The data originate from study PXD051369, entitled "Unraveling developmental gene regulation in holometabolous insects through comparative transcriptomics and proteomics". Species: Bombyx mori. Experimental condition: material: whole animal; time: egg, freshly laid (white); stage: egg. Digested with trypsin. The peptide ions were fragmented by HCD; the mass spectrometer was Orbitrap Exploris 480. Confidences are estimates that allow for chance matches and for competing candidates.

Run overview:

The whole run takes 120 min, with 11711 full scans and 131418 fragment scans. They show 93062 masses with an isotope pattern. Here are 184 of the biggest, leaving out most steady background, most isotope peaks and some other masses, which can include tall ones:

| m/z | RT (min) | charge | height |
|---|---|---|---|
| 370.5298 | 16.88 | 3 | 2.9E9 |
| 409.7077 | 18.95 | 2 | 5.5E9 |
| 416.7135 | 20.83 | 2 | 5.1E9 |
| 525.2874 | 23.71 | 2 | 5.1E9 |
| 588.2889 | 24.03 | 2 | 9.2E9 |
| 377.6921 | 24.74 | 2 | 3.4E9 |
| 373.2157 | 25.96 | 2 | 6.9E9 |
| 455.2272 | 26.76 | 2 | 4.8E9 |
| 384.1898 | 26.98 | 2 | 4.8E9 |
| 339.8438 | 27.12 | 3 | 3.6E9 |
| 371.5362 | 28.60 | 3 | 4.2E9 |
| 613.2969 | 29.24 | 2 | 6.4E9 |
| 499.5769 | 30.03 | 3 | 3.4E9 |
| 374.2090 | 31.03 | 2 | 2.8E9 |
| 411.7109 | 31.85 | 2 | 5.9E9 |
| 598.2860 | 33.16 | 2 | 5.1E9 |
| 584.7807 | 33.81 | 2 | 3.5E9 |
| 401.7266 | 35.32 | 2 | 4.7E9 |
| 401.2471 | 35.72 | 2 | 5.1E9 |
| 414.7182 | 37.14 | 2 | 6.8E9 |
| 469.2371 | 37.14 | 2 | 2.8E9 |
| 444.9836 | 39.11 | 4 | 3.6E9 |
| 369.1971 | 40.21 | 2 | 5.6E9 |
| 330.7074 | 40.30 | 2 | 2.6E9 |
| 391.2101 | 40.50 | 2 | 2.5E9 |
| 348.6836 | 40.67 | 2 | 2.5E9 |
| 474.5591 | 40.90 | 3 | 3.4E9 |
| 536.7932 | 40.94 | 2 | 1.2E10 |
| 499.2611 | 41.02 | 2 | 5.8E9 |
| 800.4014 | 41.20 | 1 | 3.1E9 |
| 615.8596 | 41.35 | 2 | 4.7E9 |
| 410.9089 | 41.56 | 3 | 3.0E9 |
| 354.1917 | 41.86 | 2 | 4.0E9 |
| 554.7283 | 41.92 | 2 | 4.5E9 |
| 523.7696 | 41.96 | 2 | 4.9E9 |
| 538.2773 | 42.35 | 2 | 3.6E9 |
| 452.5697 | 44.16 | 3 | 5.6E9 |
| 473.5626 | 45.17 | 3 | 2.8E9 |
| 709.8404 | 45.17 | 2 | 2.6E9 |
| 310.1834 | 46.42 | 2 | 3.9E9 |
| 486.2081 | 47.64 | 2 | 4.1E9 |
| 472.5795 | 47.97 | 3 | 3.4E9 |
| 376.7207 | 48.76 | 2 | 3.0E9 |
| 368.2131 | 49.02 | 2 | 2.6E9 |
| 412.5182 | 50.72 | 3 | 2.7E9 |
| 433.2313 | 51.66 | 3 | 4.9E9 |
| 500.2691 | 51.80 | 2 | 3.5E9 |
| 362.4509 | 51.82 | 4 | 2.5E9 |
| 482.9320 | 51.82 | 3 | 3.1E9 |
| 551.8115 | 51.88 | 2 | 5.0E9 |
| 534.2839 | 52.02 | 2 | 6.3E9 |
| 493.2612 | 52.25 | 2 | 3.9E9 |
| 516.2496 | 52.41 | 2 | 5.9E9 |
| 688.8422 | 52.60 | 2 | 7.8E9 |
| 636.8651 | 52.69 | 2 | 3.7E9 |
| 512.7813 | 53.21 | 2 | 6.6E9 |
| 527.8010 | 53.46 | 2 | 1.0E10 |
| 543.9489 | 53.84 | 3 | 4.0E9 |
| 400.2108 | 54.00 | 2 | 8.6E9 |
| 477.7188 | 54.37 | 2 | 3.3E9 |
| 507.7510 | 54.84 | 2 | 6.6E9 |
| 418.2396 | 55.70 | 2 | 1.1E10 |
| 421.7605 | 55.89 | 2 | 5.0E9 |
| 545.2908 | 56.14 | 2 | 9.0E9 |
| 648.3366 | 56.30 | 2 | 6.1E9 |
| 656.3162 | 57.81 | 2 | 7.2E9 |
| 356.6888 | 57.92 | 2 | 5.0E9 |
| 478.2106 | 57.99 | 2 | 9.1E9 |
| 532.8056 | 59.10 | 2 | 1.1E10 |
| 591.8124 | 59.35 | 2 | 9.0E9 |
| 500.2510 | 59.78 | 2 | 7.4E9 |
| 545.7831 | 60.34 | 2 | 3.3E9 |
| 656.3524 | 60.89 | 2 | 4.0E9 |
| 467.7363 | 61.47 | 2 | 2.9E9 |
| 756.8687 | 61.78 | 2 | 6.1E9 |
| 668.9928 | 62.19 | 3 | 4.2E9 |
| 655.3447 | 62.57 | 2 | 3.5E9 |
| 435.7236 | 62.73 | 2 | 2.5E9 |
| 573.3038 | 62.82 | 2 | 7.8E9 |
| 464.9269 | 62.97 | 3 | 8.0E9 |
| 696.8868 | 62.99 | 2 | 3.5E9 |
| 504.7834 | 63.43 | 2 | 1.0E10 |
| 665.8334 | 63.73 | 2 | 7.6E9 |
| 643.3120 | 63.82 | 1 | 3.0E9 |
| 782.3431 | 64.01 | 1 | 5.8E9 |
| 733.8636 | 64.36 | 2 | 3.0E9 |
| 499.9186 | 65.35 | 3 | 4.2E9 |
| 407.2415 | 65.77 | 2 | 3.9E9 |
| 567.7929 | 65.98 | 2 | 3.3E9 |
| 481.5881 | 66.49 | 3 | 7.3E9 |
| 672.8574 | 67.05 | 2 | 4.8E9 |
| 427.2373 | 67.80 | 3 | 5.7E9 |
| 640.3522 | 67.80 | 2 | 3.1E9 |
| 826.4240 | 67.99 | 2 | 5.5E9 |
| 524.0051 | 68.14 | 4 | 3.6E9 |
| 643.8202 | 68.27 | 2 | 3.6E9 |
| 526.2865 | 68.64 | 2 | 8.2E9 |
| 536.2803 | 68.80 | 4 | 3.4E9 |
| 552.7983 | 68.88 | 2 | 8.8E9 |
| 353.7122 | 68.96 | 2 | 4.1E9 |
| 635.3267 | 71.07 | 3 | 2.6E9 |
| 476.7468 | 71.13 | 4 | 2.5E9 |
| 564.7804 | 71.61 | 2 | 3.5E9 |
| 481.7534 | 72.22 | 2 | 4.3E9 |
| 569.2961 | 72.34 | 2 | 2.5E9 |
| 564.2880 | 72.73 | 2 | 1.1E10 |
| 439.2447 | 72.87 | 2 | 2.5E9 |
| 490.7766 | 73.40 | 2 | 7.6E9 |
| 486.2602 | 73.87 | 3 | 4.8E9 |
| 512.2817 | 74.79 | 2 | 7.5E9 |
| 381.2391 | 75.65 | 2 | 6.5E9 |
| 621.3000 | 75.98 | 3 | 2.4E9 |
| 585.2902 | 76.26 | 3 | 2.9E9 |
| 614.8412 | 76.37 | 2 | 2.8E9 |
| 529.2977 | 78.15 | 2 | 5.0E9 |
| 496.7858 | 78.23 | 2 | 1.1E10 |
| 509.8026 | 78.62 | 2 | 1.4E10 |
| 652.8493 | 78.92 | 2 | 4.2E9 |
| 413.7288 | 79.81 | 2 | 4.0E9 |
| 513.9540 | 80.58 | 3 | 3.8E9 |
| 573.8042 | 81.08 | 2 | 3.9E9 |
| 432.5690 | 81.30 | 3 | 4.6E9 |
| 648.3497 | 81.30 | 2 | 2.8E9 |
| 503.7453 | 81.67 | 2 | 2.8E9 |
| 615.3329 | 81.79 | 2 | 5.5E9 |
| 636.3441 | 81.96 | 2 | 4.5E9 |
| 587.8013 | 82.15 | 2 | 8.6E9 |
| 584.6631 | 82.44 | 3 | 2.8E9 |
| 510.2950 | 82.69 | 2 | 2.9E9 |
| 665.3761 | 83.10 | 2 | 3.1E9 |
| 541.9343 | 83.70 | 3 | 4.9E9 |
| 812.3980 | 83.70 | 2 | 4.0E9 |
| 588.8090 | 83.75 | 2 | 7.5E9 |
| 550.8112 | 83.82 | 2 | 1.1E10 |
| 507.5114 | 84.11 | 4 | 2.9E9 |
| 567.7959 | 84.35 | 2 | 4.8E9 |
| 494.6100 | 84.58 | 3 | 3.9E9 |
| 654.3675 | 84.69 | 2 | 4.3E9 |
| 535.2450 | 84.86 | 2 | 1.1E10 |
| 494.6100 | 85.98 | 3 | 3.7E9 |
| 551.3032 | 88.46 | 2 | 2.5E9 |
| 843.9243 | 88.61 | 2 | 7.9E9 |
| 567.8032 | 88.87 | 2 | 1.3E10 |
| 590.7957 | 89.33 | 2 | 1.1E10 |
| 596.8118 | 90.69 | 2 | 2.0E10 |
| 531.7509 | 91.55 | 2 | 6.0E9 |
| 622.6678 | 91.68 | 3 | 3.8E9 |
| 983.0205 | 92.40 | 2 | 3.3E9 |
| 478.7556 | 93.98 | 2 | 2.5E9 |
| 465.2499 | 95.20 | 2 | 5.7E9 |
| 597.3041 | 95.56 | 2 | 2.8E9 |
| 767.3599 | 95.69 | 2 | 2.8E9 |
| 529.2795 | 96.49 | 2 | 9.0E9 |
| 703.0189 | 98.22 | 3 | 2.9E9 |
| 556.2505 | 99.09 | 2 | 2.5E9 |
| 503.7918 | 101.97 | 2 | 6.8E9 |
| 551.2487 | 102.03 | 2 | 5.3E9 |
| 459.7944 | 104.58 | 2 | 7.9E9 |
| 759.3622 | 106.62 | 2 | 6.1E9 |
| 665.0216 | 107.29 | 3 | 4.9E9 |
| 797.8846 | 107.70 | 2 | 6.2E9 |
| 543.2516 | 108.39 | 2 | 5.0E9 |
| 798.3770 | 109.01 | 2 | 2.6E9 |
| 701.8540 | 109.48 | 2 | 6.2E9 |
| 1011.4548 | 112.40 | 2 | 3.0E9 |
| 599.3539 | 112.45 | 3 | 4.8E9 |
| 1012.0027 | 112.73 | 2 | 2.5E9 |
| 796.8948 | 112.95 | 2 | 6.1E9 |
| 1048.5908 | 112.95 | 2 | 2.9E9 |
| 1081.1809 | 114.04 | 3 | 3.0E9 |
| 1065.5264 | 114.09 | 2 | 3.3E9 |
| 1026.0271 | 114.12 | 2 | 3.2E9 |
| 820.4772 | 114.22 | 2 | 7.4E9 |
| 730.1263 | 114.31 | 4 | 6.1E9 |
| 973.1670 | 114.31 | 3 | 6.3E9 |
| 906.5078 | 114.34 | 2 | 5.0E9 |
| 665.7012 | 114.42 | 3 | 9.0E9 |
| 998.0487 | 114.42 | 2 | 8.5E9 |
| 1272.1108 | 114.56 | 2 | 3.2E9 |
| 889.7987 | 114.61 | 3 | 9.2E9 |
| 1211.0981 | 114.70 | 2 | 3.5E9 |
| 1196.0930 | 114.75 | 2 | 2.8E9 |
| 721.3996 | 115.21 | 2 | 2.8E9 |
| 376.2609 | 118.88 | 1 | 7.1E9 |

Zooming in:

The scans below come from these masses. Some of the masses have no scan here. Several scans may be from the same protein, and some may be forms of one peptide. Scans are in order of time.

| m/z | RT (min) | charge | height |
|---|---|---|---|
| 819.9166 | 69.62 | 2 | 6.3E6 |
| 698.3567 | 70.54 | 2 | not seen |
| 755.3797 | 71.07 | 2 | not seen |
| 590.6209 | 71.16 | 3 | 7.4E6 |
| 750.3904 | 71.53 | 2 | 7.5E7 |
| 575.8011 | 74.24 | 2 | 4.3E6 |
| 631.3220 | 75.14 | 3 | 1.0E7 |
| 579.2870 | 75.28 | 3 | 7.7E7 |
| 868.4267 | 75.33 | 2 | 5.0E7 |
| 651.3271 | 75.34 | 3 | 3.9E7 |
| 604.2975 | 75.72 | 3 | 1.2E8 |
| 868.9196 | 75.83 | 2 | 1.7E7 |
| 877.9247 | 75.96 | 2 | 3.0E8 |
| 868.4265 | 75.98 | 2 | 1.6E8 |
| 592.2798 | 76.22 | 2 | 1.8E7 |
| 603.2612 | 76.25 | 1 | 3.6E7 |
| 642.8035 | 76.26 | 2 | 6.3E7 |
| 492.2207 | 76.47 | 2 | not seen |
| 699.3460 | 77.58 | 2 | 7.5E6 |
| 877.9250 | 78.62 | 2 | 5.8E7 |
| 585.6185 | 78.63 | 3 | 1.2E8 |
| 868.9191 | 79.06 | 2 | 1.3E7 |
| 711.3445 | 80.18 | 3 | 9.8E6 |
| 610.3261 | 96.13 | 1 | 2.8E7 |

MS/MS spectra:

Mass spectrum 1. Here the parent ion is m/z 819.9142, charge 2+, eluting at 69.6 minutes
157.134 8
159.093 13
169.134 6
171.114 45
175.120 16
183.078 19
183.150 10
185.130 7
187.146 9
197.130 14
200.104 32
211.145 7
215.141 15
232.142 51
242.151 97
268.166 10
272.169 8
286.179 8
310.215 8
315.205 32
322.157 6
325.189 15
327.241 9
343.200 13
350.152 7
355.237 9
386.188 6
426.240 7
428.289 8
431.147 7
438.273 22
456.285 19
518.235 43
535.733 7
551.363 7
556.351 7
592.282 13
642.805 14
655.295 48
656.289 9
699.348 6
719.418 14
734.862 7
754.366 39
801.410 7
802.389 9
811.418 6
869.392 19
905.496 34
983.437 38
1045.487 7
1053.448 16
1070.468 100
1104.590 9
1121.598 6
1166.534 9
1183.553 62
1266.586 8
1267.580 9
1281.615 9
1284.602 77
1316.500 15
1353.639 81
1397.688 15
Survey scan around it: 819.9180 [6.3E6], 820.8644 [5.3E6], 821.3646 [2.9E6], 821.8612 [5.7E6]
Peak labels: y(1) 175.12, y(2) 232.14, y(5) 518.24, y(6) 655.30, y(7) 754.37, y(8) 869.39, y(9) 983.44, y(10) 1070.47, y(10)^2 535.73, y(11) 1183.55, y(11)^2 592.28, y(12) 1284.60, y(12)^2 642.81, y(13) 1397.69, y(13)^2 699.35, y(14)^2 734.86, b(2) 171.11, b(3) 242.15, b(4) 355.24, b(5) 456.29, b(11) 1121.60, y(10)-NH3 1053.45, y(11)-NH3 1166.53, y(12)-H2O 1266.59, y(12)-NH3 1267.58, b(5)-H2O 438.27, b(6)-H2O 551.36, a(4) 327.24, a(5) 428.29, LA-CO internal 157.13, LA internal 185.13, LT-CO internal 187.15, LT-H2O internal 197.13, LT internal 215.14, ALT-H2O internal 268.17, ALT internal 286.18
Putative IDs:
  GLALTLSNDVHGNDGR, probability 0.99
Source protein: a variant or close relative of Low molecular mass lipoprotein 3 (LP3, Q00802)

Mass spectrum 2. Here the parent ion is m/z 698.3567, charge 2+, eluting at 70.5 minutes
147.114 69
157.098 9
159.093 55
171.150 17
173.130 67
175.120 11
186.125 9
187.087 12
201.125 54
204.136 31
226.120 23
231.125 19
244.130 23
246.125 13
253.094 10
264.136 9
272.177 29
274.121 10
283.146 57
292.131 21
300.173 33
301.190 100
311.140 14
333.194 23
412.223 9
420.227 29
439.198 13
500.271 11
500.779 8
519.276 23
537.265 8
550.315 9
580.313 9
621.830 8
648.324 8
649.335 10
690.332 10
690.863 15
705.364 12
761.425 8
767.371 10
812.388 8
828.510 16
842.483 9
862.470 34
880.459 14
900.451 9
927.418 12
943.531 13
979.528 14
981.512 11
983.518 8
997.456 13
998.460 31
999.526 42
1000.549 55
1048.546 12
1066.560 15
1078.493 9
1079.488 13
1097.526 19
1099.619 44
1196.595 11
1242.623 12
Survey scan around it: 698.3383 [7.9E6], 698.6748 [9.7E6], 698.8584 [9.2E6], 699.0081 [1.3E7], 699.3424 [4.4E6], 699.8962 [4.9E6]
Peak labels: y(1) 147.11, y(6) 648.32, y(9) 997.46, b(2) 201.13, y(10)-H2O 1078.49, y(10)-NH3 1079.49, a(2) 173.13
Putative IDs:
  SIVVADYDSAVEK, probability 0.25
  another sequence or form, probability 0.75
Source protein: a variant or close relative of Low molecular mass lipoprotein 3 (LP3, Q00802), if the peptide is right

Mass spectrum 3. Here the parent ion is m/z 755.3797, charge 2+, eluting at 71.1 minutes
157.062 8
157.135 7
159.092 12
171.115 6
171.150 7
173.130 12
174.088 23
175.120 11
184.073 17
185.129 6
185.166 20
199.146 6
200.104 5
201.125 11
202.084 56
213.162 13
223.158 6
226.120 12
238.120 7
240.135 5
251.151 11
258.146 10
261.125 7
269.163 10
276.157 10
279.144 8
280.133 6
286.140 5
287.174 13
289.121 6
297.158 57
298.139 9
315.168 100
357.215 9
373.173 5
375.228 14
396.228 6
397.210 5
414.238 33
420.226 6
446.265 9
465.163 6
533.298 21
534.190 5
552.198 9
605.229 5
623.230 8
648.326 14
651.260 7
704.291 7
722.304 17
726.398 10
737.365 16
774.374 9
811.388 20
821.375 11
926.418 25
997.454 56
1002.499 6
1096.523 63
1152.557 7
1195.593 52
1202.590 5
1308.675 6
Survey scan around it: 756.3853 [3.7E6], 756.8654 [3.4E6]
Peak labels: y(2) 276.16, y(3) 375.23, y(4) 446.27, y(5) 533.30, y(6) 648.33, y(7) 811.39, y(8) 926.42, y(9) 997.45, y(10) 1096.52, y(11) 1195.59, y(12) 1308.68, b(2) 202.08, b(3) 315.17, b(4) 414.24, y(2)-H2O 258.15, y(3)-H2O 357.22, b(2)-H2O 184.07, b(3)-H2O 297.16, b(3)-NH3 298.14, b(4)-H2O 396.23, b(4)-NH3 397.21, a(2) 174.09, a(3) 287.17, VA internal 171.12, VV-CO internal 171.15, SI-CO internal 173.13, IV-CO internal 185.17, VV internal 199.15, SI internal 201.13, IV internal 213.16, VAD internal 286.14, DSAV internal 373.17, ADYD internal 465.16
Putative IDs:
  NSIVVADYDSAVEK, probability 0.99
Source protein: a variant or close relative of Low molecular mass lipoprotein 3 (LP3, Q00802)

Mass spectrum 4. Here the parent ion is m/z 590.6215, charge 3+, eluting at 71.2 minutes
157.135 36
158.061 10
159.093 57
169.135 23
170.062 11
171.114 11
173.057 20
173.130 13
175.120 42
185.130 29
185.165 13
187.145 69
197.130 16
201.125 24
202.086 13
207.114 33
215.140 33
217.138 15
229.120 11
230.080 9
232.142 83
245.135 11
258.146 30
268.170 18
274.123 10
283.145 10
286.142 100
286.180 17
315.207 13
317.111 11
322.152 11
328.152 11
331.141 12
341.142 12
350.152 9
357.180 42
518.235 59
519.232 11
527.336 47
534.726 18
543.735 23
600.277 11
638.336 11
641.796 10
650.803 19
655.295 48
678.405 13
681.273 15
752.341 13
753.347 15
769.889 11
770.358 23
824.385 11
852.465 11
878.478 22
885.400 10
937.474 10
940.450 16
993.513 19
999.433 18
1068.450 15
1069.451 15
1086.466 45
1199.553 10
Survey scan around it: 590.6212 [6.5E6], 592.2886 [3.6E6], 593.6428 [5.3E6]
Peak labels: none made
Putative IDs: none found

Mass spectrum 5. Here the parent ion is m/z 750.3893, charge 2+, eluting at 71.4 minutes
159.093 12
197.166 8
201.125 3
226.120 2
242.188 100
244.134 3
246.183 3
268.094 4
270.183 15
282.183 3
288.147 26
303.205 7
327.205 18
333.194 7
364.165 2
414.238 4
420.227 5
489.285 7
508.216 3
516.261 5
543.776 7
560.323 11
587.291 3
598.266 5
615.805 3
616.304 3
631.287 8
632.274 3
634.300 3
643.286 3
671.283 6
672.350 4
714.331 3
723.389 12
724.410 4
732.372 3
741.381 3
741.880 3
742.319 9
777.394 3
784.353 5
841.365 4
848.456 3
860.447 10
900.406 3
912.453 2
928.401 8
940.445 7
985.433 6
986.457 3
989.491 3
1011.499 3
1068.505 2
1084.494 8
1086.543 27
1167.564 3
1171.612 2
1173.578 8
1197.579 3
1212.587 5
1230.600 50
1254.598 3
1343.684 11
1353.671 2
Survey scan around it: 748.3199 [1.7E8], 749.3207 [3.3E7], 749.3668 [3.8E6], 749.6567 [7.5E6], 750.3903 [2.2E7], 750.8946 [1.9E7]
Peak labels: y(2) 246.18, y(3) 303.21, y(4) 489.29, y(5) 560.32, y(6) 723.39, y(7) 860.45, y(8) 989.49, y(9) 1086.54, y(9)^2 543.78, y(10) 1173.58, y(10)^2 587.29, y(11) 1230.60, y(11)^2 615.81, y(12) 1343.68, y(12)^2 672.35, b(2) 270.18, b(3) 327.21, b(4) 414.24, b(7) 777.39, b(9) 1011.50, b(10) 1197.58, b(11) 1254.60, b(12) 1353.67, y(11)-H2O 1212.59, a(2) 242.19, prec-H2O^2 741.38, prec-NH3^2 741.88, PEH internal 364.17, PEHYA internal 598.27, immonium W 159.09, y(11)^2 isotope 616.30
Putative IDs:
  (cam)-VIGSPEHYAWGVK, probability 0.60
  another sequence or form, probability 0.40
Source protein: a variant or close relative of Low molecular mass lipoprotein 3 (LP3, Q00802), if the peptide is right

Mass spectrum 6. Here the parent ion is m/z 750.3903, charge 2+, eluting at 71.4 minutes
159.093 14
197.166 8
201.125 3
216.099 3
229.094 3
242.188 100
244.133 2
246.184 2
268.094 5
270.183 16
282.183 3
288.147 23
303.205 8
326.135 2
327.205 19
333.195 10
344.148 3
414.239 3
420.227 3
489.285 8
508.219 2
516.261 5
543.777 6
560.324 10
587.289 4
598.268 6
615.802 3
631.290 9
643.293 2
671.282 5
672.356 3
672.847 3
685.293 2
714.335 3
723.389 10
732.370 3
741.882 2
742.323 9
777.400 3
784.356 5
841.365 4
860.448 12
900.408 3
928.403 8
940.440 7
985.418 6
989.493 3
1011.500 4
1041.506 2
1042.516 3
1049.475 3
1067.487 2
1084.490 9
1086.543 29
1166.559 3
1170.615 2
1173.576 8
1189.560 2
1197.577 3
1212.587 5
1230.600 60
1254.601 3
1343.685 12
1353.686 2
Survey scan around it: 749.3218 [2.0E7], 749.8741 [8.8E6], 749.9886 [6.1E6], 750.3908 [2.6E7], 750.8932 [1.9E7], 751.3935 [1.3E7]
Peak labels: y(2) 246.18, y(3) 303.21, y(4) 489.29, y(5) 560.32, y(6) 723.39, y(7) 860.45, y(8) 989.49, y(9) 1086.54, y(9)^2 543.78, y(10) 1173.58, y(10)^2 587.29, y(11) 1230.60, y(11)^2 615.80, y(12) 1343.69, b(2) 270.18, b(3) 327.21, b(4) 414.24, b(7) 777.40, b(9) 1011.50, b(10) 1197.58, b(11) 1254.60, y(11)-H2O 1212.59, a(2) 242.19, prec-NH3^2 741.88, PEHYA internal 598.27, immonium W 159.09
Putative IDs:
  (cam)-VIGSPEHYAWGVK, probability 0.60
  another sequence or form, probability 0.40
Source protein: a variant or close relative of Low molecular mass lipoprotein 3 (LP3, Q00802), if the peptide is right

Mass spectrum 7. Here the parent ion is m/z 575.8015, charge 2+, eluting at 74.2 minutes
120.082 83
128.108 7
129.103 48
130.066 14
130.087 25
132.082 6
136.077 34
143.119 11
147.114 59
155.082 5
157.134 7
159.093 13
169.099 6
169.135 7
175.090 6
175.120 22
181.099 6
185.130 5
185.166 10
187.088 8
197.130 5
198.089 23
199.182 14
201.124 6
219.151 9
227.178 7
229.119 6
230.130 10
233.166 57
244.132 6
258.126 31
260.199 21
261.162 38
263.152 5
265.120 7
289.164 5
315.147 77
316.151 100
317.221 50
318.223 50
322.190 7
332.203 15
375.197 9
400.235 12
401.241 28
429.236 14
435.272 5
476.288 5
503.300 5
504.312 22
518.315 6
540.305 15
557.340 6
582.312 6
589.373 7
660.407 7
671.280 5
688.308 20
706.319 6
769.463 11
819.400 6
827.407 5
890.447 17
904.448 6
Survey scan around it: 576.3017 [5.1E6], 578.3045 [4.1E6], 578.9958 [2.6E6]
Peak labels: y(1) 147.11, y(3) 375.20, y(5) 706.32, y(6) 819.40, b(2) 261.16, b(3) 332.20, b(7) 890.45, y(1)-H2O 129.10, y(1)-NH3 130.09, y(2)-NH3 244.13, y(5)-H2O 688.31, a(2) 233.17, immonium F 120.08, immonium W 159.09
Putative IDs:
  FIALW(ox)ENNK, probability 0.70
  another sequence or form, probability 0.30
Source protein: a variant or close relative of Low molecular mass lipoprotein 3 (LP3, Q00802), if the peptide is right

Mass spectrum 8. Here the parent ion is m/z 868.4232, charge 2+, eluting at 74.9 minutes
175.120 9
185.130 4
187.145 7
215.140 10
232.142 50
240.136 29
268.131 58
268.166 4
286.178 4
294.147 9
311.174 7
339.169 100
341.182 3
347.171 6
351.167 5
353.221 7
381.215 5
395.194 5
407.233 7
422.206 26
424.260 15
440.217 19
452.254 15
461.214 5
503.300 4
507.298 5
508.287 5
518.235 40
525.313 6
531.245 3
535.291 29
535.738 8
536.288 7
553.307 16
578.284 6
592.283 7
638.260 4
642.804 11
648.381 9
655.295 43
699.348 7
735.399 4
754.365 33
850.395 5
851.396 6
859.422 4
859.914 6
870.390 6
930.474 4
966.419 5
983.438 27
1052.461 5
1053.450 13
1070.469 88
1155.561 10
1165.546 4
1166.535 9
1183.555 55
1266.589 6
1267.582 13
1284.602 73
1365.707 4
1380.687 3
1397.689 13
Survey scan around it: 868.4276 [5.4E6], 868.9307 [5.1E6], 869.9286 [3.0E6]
Against scan 1, the neutral mass is about 97.02 Da heavier. The peaks in common include scan 1's y(10), y(10)^2, y(11), y(11)^2, y(12), y(12)^2, y(13) and y(13)^2. Moved by the same mass: scan 1's b(2) to 268.13 (b(3) here), b(3) to 339.17 (b(4) here), b(4) to 452.25 (b(5) here), b(5) to 553.31 (b(6) here).
Peak labels: y(1) 175.12, y(2) 232.14, y(3) 347.17, y(4) 461.21, y(5) 518.24, y(6) 655.30, y(7) 754.37, y(9) 983.44, y(10) 1070.47, y(10)^2 535.74, y(11) 1183.56, y(11)^2 592.28, y(12) 1284.60, y(12)^2 642.80, y(13) 1397.69, y(13)^2 699.35, b(3) 268.13, b(4) 339.17, b(5) 452.25, b(6) 553.31, y(10)-H2O 1052.46, y(10)-NH3 1053.45, y(11)-H2O 1165.55, y(11)-NH3 1166.54, y(12)-H2O 1266.59, y(12)-NH3 1267.58, b(6)-H2O 535.29, b(7)-H2O 648.38, a(3) 240.14, a(4) 311.17, a(5) 424.26, prec-H2O^2 859.42, prec-NH3^2 859.91, LA internal 185.13, LT-CO internal 187.15, LT internal 215.14, ALT-H2O internal 268.17, ALT internal 286.18
Putative IDs:
  D(-h2o)GLALTLSNDVHGNDGR, probability 0.85
  another sequence or form, probability 0.15
Source protein: a variant or close relative of Low molecular mass lipoprotein 3 (LP3, Q00802)

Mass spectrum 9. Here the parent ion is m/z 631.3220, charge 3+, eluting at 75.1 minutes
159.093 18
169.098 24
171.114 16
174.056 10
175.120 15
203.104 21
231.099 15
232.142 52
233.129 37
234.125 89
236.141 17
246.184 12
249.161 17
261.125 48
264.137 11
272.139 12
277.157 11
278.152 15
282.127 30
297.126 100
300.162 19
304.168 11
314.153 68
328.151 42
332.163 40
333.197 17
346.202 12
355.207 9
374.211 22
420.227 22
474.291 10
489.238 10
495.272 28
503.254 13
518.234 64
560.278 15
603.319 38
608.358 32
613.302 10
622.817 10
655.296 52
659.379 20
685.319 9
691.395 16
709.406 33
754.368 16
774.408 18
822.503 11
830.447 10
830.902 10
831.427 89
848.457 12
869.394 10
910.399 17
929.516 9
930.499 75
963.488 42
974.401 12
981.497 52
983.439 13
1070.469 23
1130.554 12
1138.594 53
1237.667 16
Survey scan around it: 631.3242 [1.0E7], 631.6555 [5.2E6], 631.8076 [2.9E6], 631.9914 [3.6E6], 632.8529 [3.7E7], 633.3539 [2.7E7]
Compared with scan 8, the neutral mass is about 156.11 Da heavier. Recurring here: scan 8's y(1), y(2), y(5), y(6), y(7), y(9) and y(10). Shifted by that mass: that scan's b(4) to 495.27 (b(5) here), b(5) to 608.36 (b(6) here), b(6) to 709.41 (b(7) here).
Peak labels: y(1) 175.12, y(2) 232.14, y(5) 518.23, y(6) 655.30, y(6)^2 328.15, y(7) 754.37, y(8) 869.39, y(9) 983.44, y(10) 1070.47, b(5) 495.27, b(6) 608.36, b(7) 709.41, b(7)^2 355.21, b(11) 1138.59, b(12) 1237.67, b(7)-H2O 691.40, b(7)-H2O^2 346.20
Putative IDs:
  RD(-h2o)GLALTLSNDVHGNDGR, probability 0.70
  another sequence or form, probability 0.30
Source protein: a variant or close relative of Low molecular mass lipoprotein 3 (LP3, Q00802), if the peptide is right

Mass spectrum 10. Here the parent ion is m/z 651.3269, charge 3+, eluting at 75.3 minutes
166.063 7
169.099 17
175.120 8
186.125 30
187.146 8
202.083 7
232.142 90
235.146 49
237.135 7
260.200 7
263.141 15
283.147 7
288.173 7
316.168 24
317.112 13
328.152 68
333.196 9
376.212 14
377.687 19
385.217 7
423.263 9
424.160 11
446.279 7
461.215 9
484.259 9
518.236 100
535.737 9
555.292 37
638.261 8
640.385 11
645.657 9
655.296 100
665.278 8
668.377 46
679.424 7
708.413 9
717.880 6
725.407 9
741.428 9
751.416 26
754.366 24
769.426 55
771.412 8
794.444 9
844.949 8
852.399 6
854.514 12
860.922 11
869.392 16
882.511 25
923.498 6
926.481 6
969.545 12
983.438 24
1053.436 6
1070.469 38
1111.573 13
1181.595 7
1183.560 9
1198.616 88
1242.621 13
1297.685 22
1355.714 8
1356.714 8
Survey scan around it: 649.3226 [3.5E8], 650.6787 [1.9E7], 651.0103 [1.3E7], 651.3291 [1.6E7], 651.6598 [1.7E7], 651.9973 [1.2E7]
Peak labels: y(1) 175.12, y(2) 232.14, y(4) 461.22, y(5) 518.24, y(6) 655.30, y(6)^2 328.15, y(7) 754.37, y(7)^2 377.69, y(8) 869.39, y(9) 983.44, y(10) 1070.47, y(10)^2 535.74, y(11) 1183.56, b(4) 484.26, b(5) 555.29, b(6) 668.38, b(7) 769.43, b(7)^2 385.22, b(8) 882.51, b(9) 969.55, b(11) 1198.62, b(12) 1297.69, b(13)^2 717.88, b(16)^2 860.92, y(10)-NH3 1053.44, b(7)-H2O 751.42, b(7)-H2O^2 376.21, b(11)-NH3 1181.60, a(6) 640.39, a(7) 741.43, a(8) 854.51, prec-NH3^3 645.66, SN internal 202.08, VH internal 237.14, SND internal 317.11, HGND internal 424.16
Putative IDs:
  (ac)-RDGLALTLSNDVHGNDGR, probability 0.35
  another sequence or form, probability 0.65
Source protein: a variant or close relative of Low molecular mass lipoprotein 3 (LP3, Q00802), if the peptide is right

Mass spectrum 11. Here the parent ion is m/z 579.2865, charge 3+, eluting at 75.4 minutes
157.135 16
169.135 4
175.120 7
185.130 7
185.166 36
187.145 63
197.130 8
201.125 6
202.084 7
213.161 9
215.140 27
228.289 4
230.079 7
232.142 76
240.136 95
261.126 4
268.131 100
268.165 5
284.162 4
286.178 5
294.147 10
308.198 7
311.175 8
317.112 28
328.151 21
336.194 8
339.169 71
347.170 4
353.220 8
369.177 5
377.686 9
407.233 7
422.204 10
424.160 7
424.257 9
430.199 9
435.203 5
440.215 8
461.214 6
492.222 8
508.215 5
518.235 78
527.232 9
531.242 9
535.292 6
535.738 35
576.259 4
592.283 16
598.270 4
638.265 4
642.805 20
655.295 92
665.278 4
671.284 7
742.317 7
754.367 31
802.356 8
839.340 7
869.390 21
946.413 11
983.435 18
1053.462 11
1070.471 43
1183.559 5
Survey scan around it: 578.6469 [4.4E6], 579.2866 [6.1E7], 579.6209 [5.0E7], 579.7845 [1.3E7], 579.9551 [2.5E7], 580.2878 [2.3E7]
Same neutral mass as scan 8, in a different charge state and at about the same time. Shared peaks include scan 8's y(6), y(7), y(9), y(10), y(10)^2, y(11), y(11)^2 and y(12)^2.
Peak labels: y(1) 175.12, y(2) 232.14, y(3) 347.17, y(4) 461.21, y(5) 518.24, y(6) 655.30, y(6)^2 328.15, y(7) 754.37, y(7)^2 377.69, y(8) 869.39, y(8)^2 435.20, y(9) 983.44, y(9)^2 492.22, y(10) 1070.47, y(10)^2 535.74, y(11) 1183.56, y(11)^2 592.28, y(12)^2 642.81, b(3) 268.13, b(4) 339.17, y(6)-NH3 638.27, y(7)-NH3^2 369.18, b(6)-H2O 535.29, a(3) 240.14, a(4) 311.18, LA-CO internal 157.14, LA internal 185.13, LT-CO internal 187.15, LT-H2O internal 197.13, LS internal 201.13, SN internal 202.08, LT internal 215.14, ND internal 230.08, ALT internal 286.18, SND internal 317.11, HGND internal 424.16, LSND internal 430.20
Putative IDs:
  D(-h2o)GLALTLSNDVHGNDGR, probability 0.85
  another sequence or form, probability 0.15
Source protein: a variant or close relative of Low molecular mass lipoprotein 3 (LP3, Q00802)

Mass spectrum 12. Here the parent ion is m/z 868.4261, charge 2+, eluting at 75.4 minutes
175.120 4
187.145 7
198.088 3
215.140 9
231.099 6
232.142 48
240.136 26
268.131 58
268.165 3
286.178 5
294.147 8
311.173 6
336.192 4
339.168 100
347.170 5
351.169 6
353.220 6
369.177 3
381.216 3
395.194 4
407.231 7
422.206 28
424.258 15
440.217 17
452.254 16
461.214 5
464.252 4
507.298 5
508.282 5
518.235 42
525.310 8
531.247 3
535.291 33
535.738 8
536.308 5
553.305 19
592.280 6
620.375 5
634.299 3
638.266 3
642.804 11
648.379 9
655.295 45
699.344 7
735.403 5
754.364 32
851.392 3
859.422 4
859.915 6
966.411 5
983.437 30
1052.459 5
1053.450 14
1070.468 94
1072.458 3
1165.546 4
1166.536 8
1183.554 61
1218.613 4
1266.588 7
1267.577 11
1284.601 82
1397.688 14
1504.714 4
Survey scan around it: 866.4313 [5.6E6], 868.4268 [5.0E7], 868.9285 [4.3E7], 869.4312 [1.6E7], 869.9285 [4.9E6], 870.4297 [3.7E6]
The same neutral mass as scan 11, in a different charge state and at about the same time. Recurring here: scan 11's y(6), y(7), y(9), y(10), y(10)^2, y(11), y(11)^2 and y(12)^2.
Peak labels: y(1) 175.12, y(2) 232.14, y(3) 347.17, y(4) 461.21, y(5) 518.24, y(6) 655.30, y(7) 754.36, y(9) 983.44, y(10) 1070.47, y(10)^2 535.74, y(11) 1183.55, y(11)^2 592.28, y(12) 1284.60, y(12)^2 642.80, y(13) 1397.69, y(13)^2 699.34, b(3) 268.13, b(4) 339.17, b(5) 452.25, b(6) 553.31, b(12) 1218.61, b(15) 1504.71, y(6)-NH3 638.27, y(9)-NH3 966.41, y(10)-H2O 1052.46, y(10)-NH3 1053.45, y(11)-H2O 1165.55, y(11)-NH3 1166.54, y(12)-H2O 1266.59, y(12)-NH3 1267.58, b(6)-H2O 535.29, b(7)-H2O 648.38, b(8)-H2O 735.40, a(3) 240.14, a(4) 311.17, a(5) 424.26, a(6) 525.31, prec-H2O^2 859.42, prec-NH3^2 859.92, LT-CO internal 187.15, LT internal 215.14, ALT-H2O internal 268.17, ALT internal 286.18
Putative IDs:
  D(-h2o)GLALTLSNDVHGNDGR, probability 0.85
  another sequence or form, probability 0.15
Source protein: a variant or close relative of Low molecular mass lipoprotein 3 (LP3, Q00802)

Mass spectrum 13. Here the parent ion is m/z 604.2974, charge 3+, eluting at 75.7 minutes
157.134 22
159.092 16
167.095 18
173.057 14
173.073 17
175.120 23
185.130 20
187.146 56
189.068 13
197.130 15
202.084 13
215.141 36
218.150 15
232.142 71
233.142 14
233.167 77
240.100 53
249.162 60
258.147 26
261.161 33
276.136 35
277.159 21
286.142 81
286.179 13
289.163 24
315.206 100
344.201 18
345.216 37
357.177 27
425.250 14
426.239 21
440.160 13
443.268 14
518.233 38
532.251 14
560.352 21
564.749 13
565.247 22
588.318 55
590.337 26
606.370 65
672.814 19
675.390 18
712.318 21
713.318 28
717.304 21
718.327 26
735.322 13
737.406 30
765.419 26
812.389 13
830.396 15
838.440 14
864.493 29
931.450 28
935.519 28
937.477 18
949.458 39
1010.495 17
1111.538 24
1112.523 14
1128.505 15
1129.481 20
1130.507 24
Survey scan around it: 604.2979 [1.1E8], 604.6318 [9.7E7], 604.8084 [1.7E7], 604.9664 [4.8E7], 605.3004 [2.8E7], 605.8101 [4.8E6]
Peak labels: y(1) 175.12, y(2) 232.14, y(5) 518.23, y(6) 712.32, b(2) 173.06, b(3) 286.14, b(4) 357.18, a(3) 258.15
Putative IDs:
  DGLALTLSNDVH(cam)GNDGR, probability 0.40
  another sequence or form, probability 0.60
Source protein: a variant or close relative of Low molecular mass lipoprotein 3 (LP3, Q00802), if the peptide is right

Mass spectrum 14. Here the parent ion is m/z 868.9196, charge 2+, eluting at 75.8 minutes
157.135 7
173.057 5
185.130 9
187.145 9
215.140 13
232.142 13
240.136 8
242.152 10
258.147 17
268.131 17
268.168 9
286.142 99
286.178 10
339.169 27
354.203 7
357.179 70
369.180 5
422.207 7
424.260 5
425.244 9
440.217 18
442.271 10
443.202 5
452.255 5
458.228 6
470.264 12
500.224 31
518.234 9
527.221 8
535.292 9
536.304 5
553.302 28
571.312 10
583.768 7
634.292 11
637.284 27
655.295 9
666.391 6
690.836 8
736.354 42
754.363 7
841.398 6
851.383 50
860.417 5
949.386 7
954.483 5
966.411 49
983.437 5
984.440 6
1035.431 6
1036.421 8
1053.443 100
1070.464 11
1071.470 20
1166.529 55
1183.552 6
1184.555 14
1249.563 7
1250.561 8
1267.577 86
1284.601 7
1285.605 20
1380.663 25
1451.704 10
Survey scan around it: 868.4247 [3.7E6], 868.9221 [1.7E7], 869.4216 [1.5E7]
Peak labels: none made
Putative IDs: no peptide assigned

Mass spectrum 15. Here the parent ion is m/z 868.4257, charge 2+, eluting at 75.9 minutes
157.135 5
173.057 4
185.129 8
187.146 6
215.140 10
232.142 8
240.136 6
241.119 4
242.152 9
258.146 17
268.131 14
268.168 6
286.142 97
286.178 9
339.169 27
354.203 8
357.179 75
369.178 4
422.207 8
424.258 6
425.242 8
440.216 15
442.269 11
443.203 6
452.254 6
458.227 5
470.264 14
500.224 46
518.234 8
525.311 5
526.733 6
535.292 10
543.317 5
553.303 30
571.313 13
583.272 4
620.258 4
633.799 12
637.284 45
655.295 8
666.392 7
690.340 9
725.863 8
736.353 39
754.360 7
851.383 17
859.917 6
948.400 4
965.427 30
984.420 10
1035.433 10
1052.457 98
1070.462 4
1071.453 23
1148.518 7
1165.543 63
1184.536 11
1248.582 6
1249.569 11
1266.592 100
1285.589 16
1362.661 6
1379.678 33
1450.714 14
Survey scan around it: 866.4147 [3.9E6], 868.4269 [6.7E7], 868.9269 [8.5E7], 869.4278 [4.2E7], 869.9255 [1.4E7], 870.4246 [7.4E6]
Peak labels: none made
Putative IDs: no peptide assigned

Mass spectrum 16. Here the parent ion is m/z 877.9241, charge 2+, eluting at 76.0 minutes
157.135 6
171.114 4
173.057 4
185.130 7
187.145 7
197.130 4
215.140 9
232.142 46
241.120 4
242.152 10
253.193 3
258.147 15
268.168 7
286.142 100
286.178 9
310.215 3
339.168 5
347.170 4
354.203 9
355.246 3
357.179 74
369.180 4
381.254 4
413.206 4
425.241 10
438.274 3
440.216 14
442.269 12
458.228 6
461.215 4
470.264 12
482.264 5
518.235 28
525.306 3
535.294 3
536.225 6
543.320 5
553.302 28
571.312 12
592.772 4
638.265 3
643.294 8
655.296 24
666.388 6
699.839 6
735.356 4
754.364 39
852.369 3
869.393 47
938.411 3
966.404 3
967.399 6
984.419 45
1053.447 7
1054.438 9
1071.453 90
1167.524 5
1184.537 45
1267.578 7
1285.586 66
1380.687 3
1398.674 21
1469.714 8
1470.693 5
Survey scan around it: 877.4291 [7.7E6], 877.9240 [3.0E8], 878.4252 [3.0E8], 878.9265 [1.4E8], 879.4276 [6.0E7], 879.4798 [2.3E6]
Against scan 11, the neutral mass is about 19.00 Da heavier. The peaks in common include that scan's y(2), y(3), y(4), y(5), y(6), y(7) and y(8).
Peak labels: y(2) 232.14, y(3) 347.17, y(4) 461.22, y(5) 518.24, y(6) 655.30, y(7) 754.36, y(8) 869.39, y(9) 984.42, y(10) 1071.45, y(10)^2 536.23, y(11) 1184.54, y(11)^2 592.77, y(12) 1285.59, y(12)^2 643.29, y(13) 1398.67, y(13)^2 699.84, y(14) 1469.71, y(14)^2 735.36, b(2) 173.06, b(3) 286.14, b(4) 357.18, b(5) 470.26, b(6) 571.31, y(6)-NH3 638.27, y(8)-NH3 852.37, y(9)-H2O 966.40, y(9)-NH3 967.40, y(10)-H2O 1053.45, y(12)-H2O 1267.58, b(4)-H2O 339.17, b(6)-H2O 553.30, b(7)-H2O 666.39, a(3) 258.15, a(5) 442.27, a(6) 543.32, LA-CO internal 157.14, GL internal 171.11, LA internal 185.13, LT-CO internal 187.15, LT-H2O internal 197.13, LT internal 215.14, GLA internal 242.15, ALT-H2O internal 268.17, ALT internal 286.18
Putative IDs:
  DGLALTLSN(deam)DVHGNDGR, probability 0.99
Source protein: a variant or close relative of Low molecular mass lipoprotein 3 (LP3, Q00802)

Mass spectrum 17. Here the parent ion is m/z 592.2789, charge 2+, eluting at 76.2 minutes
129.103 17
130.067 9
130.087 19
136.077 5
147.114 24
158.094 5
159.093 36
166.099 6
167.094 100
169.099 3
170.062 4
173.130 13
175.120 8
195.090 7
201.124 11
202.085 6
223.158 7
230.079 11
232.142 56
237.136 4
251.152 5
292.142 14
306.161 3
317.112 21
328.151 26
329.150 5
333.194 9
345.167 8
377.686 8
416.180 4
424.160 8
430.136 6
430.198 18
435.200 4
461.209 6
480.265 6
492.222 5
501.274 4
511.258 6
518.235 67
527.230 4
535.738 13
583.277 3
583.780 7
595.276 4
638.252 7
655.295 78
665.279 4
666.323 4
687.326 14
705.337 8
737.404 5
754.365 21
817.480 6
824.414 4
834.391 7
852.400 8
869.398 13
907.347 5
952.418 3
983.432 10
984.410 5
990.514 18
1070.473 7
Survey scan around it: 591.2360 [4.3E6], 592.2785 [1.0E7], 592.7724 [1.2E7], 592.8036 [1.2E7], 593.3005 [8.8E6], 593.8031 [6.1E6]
Compared with scan 1, the neutral mass is about 455.27 Da lighter. Recurring here: scan 1's y(2), y(5), y(6), y(7), y(8), y(9), y(10) and y(10)^2. Shifted by that mass: scan 1's b(11) to 666.32 (b(6) here).
Peak labels: y(1) 175.12, y(2) 232.14, y(4) 461.21, y(5) 518.24, y(6) 655.30, y(6)^2 328.15, y(7) 754.37, y(7)^2 377.69, y(8) 869.40, y(8)^2 435.20, y(9) 983.43, y(9)^2 492.22, y(10) 1070.47, y(10)^2 535.74, b(2) 201.12, b(4) 430.20, b(6) 666.32, b(9) 952.42, y(1)-NH3 158.09, b(5)-H2O 511.26, b(7)-H2O 705.34, a(2) 173.13, prec-H2O^2 583.28, HG-CO internal 167.09, HG internal 195.09, SN internal 202.09, ND internal 230.08, VH internal 237.14, SND internal 317.11, NDV internal 329.15, SNDV internal 416.18, HGND internal 424.16
Putative IDs:
  LSNDVHGNDGR, probability 0.99
Source protein: a variant or close relative of Low molecular mass lipoprotein 3 (LP3, Q00802)

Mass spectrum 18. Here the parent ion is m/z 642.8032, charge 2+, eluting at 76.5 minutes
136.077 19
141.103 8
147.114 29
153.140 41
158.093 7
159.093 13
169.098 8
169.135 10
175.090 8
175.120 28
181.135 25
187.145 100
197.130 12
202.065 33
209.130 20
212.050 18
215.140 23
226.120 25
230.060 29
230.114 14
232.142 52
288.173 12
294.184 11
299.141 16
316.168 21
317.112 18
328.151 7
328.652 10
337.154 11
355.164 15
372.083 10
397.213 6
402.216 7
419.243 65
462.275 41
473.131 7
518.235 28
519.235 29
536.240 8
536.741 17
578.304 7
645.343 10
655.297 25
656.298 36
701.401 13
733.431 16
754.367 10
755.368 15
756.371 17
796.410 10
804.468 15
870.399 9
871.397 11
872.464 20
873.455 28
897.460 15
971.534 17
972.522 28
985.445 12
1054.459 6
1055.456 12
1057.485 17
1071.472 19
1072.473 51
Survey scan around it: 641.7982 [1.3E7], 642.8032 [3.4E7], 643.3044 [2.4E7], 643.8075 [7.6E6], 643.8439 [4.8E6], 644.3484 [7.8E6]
Compared with scan 17, the neutral mass is about 101.05 Da heavier. The peaks in common include scan 17's y(1), y(2), y(5), y(6), y(6)^2 and y(7).
Peak labels: y(1) 175.12, y(2) 232.14, y(5) 518.24, y(6) 655.30, y(6)^2 328.15, y(7) 754.37, b(2) 215.14, y(1)-NH3 158.09, b(2)-H2O 197.13, a(2) 187.15, SND internal 317.11
Putative IDs:
  TLSNDVHGNDGR, probability 0.99
Source protein: a variant or close relative of Low molecular mass lipoprotein 3 (LP3, Q00802)

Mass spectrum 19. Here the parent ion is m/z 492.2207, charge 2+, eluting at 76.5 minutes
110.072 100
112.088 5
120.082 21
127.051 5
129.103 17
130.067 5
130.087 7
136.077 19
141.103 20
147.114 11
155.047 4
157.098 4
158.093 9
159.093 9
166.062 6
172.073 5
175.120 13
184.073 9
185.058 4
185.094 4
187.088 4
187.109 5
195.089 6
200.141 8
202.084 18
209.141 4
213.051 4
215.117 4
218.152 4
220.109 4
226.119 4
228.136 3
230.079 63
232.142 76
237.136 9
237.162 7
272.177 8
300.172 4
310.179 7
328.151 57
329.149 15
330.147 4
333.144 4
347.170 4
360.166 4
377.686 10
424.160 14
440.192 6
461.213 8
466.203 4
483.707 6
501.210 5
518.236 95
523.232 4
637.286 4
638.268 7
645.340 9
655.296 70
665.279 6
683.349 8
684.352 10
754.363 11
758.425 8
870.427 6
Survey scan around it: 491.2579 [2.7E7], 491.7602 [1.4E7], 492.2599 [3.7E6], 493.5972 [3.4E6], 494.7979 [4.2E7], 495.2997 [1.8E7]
Against scan 17, the neutral mass is about 200.12 Da lighter. Shared peaks include scan 17's y(1), y(2), y(4), y(5), y(6), y(6)^2, y(7) and y(7)^2. Moved by the same mass: scan 17's b(4) to 230.08 (b(2) here), b(6) to 466.20 (b(4) here).
Peak labels: y(1) 175.12, y(2) 232.14, y(3) 347.17, y(4) 461.21, y(5) 518.24, y(6) 655.30, y(6)^2 328.15, y(7) 754.36, y(7)^2 377.69, b(2) 230.08, b(3) 329.15, b(4) 466.20, b(5) 523.23, y(1)-NH3 158.09, y(2)-NH3 215.12, y(3)-NH3 330.15, y(5)-NH3 501.21, y(6)-H2O 637.29, y(6)-NH3 638.27, b(2)-NH3 213.05, a(2) 202.08, prec-NH3^2 483.71, GN internal 172.07, HG internal 195.09, VH-CO internal 209.14, VH internal 237.14, HGND internal 424.16, immonium H 110.07, immonium R-NH3 112.09
Putative IDs:
  NDVHGNDGR, probability 0.99
Source protein: a variant or close relative of Low molecular mass lipoprotein 3 (LP3, Q00802)

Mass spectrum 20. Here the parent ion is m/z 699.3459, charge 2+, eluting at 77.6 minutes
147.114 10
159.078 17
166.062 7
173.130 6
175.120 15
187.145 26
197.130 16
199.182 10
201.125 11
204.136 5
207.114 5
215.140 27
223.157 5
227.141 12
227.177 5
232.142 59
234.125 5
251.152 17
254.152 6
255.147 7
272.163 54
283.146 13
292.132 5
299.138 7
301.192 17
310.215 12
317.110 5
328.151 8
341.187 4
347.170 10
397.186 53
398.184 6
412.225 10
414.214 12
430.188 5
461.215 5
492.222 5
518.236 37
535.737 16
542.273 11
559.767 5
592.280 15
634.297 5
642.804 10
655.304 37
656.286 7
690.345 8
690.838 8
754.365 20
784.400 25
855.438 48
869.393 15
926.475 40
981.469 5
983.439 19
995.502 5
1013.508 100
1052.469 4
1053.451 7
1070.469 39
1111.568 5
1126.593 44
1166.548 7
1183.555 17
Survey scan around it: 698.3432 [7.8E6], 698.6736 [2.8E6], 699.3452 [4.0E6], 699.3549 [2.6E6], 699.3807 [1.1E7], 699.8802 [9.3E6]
Against scan 18, this peptide measures about 113.09 Da heavier. Shared peaks include that scan's y(1), y(2), y(5), y(6)^2 and y(7).
Peak labels: y(1) 175.12, y(2) 232.14, y(3) 347.17, y(4) 461.22, y(5) 518.24, y(6)^2 328.15, y(7) 754.37, y(8) 869.39, y(9) 983.44, y(9)^2 492.22, y(10) 1070.47, y(10)^2 535.74, y(11) 1183.56, y(11)^2 592.28, y(12)^2 642.80, b(2) 215.14, b(11) 1166.55, y(10)-NH3 1053.45, y(12)-NH3^2 634.30, b(2)-H2O 197.13, b(3)-H2O 310.22, a(2) 187.15, prec-H2O^2 690.35, prec-NH3^2 690.84, SND internal 317.11
Putative IDs:
  LTLSNDVHGNDGR, probability 0.99
Source protein: a variant or close relative of Low molecular mass lipoprotein 3 (LP3, Q00802)

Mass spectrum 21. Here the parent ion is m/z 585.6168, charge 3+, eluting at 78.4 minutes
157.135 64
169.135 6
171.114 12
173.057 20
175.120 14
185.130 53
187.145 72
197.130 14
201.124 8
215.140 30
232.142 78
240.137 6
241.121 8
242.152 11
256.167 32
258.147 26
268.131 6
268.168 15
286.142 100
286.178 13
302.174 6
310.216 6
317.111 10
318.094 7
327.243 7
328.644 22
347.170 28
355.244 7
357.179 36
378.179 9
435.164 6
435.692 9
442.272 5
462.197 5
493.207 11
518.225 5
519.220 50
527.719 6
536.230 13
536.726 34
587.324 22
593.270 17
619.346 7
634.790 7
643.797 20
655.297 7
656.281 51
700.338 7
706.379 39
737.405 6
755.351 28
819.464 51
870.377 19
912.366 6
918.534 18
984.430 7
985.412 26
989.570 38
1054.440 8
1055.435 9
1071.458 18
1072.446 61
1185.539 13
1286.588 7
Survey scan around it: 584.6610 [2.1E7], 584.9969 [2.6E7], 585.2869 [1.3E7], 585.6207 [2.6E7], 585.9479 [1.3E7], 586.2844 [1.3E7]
Same neutral mass as scan 16, at another charge, but 2 min later. A modification may sit on another residue here, which would move the fragments between the two sites. Shared peaks include that scan's b(2), b(3), b(4), y(2), y(3), y(9), y(10) and y(10)^2.
Peak labels: y(1) 175.12, y(2) 232.14, y(3) 347.17, y(4) 462.20, y(5) 519.22, y(6) 656.28, y(6)^2 328.64, y(7) 755.35, y(7)^2 378.18, y(8) 870.38, y(8)^2 435.69, y(9) 984.43, y(10) 1071.46, y(10)^2 536.23, b(2) 173.06, b(3) 286.14, b(4) 357.18, y(10)-NH3^2 527.72, y(12)-NH3^2 634.79, b(3)-H2O 268.13, a(3) 258.15, LA-CO internal 157.14, GL internal 171.11, LA internal 185.13, LT-CO internal 187.15, LT-H2O internal 197.13, LS internal 201.12, LT internal 215.14, GLA internal 242.15, ALT-H2O internal 268.17, ALT internal 286.18, TLS internal 302.17, SND internal 317.11
Putative IDs:
  DGLALTLSNDVHGN(deam)DGR, probability 0.99
Source protein: a variant or close relative of Low molecular mass lipoprotein 3 (LP3, Q00802)

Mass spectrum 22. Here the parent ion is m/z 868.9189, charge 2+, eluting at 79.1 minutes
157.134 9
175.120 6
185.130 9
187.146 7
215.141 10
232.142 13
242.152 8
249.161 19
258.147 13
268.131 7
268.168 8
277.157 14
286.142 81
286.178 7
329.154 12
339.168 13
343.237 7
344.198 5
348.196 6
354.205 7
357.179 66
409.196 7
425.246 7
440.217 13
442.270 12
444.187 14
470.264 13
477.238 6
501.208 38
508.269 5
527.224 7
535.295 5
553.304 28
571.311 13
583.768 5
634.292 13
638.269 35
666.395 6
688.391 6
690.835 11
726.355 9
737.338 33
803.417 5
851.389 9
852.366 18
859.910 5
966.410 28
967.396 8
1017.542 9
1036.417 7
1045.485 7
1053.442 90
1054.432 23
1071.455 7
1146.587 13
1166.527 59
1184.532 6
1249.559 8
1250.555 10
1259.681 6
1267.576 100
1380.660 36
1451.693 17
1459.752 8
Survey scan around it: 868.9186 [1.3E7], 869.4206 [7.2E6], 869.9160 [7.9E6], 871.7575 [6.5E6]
Relative to scan 21, this peptide measures about 18.01 Da lighter. Shared peaks include that scan's b(3), b(4), y(1) and y(2). Shifted by that mass: scan 21's y(4) to 444.19, y(5) to 501.21, y(6) to 638.27, y(7) to 737.34, y(8) to 852.37.
Peak labels: y(1) 175.12, y(2) 232.14, y(4) 444.19, y(5) 501.21, y(6) 638.27, y(7) 737.34, y(8) 852.37, y(9) 966.41, y(10) 1053.44, y(10)^2 527.22, y(11) 1166.53, y(11)^2 583.77, y(12) 1267.58, y(12)^2 634.29, y(13) 1380.66, y(13)^2 690.84, y(14) 1451.69, y(14)^2 726.36, b(3) 286.14, b(4) 357.18, b(5) 470.26, b(6) 571.31, y(10)-NH3 1036.42, y(12)-H2O 1249.56, y(12)-NH3 1250.56, b(3)-H2O 268.13, b(4)-H2O 339.17, b(6)-H2O 553.30, a(3) 258.15, a(5) 442.27, prec-H2O^2 859.91, LA-CO internal 157.13, LA internal 185.13, LT-CO internal 187.15, LT internal 215.14, GLA internal 242.15, ALT-H2O internal 268.17, ALT internal 286.18
Putative IDs:
  DGLALTLSNDVHGN(-nh3)DGR, probability 0.75
  another sequence or form, probability 0.25
Source protein: a variant or close relative of Low molecular mass lipoprotein 3 (LP3, Q00802), if the peptide is right

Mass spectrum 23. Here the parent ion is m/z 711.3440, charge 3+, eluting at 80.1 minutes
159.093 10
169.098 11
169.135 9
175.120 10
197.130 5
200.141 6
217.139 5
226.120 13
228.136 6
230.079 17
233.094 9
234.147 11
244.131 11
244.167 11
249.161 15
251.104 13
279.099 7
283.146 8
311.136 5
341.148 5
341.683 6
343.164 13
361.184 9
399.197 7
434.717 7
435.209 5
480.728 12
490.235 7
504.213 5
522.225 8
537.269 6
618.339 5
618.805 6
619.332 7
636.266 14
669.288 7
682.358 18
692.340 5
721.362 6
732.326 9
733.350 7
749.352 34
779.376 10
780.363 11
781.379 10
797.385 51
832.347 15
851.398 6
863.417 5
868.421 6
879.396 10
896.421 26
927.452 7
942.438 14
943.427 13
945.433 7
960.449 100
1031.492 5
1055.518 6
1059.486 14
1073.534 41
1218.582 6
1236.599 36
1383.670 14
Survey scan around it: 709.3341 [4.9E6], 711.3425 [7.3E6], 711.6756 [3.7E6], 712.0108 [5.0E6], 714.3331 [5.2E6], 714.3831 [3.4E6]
Peak labels: y(2) 234.15, y(5) 682.36, y(5)^2 341.68, y(6) 797.39, y(6)^2 399.20, y(7) 960.45, y(7)^2 480.73, y(8) 1073.53, y(8)^2 537.27, y(9) 1236.60, y(9)^2 618.81, y(10) 1383.67, y(10)^2 692.34, y(13)^2 863.42, b(2) 279.10, b(4) 522.23, b(5) 636.27, b(6) 749.35, b(7) 896.42, b(8) 1059.49, y(6)-H2O 779.38, y(6)-NH3 780.36, y(7)-H2O 942.44, y(7)-NH3 943.43, y(8)-H2O 1055.52, y(9)-H2O 1218.58, b(4)-H2O 504.21, b(6)-NH3 732.33, b(7)-NH3 879.40, a(2) 251.10, a(6) 721.36, a(7) 868.42, a(8) 1031.49, NL-CO internal 200.14, NL internal 228.14, DN internal 230.08, DK internal 244.13, DNL internal 343.16, DNLF internal 490.24
Putative IDs:
  YDKDNLFYIYN(deam)REYSK, probability 0.99
Source protein: a variant or close relative of Low molecular mass lipoprotein 3 (LP3, Q00802)

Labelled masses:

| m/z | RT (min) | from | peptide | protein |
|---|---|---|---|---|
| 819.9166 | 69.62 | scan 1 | GLALTLSNDVHGNDGR | a variant or close relative of LP3 |
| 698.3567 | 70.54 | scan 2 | SIVVADYDSAVEK (only a guess) | a variant or close relative of LP3, if the peptide is right |
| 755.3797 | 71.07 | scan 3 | NSIVVADYDSAVEK | a variant or close relative of LP3 |
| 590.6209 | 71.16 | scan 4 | unlabelled | - |
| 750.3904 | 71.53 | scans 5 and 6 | (cam)-VIGSPEHYAWGVK (uncertain) | a variant or close relative of LP3, if the peptide is right |
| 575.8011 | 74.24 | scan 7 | FIALW(ox)ENNK (uncertain) | a variant or close relative of LP3, if the peptide is right |
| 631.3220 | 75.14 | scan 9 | RD(-h2o)GLALTLSNDVHGNDGR (uncertain) | a variant or close relative of LP3, if the peptide is right |
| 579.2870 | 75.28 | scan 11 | D(-h2o)GLALTLSNDVHGNDGR | a variant or close relative of LP3 |
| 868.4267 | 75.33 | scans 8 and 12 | D(-h2o)GLALTLSNDVHGNDGR | a variant or close relative of LP3 |
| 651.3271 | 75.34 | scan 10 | (ac)-RDGLALTLSNDVHGNDGR (only a guess) | a variant or close relative of LP3, if the peptide is right |
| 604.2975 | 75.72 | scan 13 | DGLALTLSNDVH(cam)GNDGR (only a guess) | a variant or close relative of LP3, if the peptide is right |
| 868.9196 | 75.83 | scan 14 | unlabelled | - |
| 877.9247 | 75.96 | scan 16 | DGLALTLSN(deam)DVHGNDGR | a variant or close relative of LP3 |
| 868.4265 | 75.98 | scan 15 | unlabelled | - |
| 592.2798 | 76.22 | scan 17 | LSNDVHGNDGR | a variant or close relative of LP3 |
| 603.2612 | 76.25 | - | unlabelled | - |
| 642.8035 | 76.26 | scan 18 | TLSNDVHGNDGR | a variant or close relative of LP3 |
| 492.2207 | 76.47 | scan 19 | NDVHGNDGR | a variant or close relative of LP3 |
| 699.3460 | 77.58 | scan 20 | LTLSNDVHGNDGR | a variant or close relative of LP3 |
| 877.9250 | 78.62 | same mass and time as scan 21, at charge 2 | DGLALTLSNDVHGN(deam)DGR | a variant or close relative of LP3 |
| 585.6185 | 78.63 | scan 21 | DGLALTLSNDVHGN(deam)DGR | a variant or close relative of LP3 |
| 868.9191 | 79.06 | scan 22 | DGLALTLSNDVHGN(-nh3)DGR (uncertain) | a variant or close relative of LP3, if the peptide is right |
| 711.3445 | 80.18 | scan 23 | YDKDNLFYIYN(deam)REYSK | a variant or close relative of LP3 |
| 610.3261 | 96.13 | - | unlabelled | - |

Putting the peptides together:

- Scans 1, 3, 8, 11, 12, 16, 17, 18, 19, 20, 21 and 23: 8 peptides of Low molecular mass lipoprotein 3 (LP3, Q00802) or of its close relatives. Scans 2, 5, 6, 7, 9, 10, 13 and 22 may belong here too.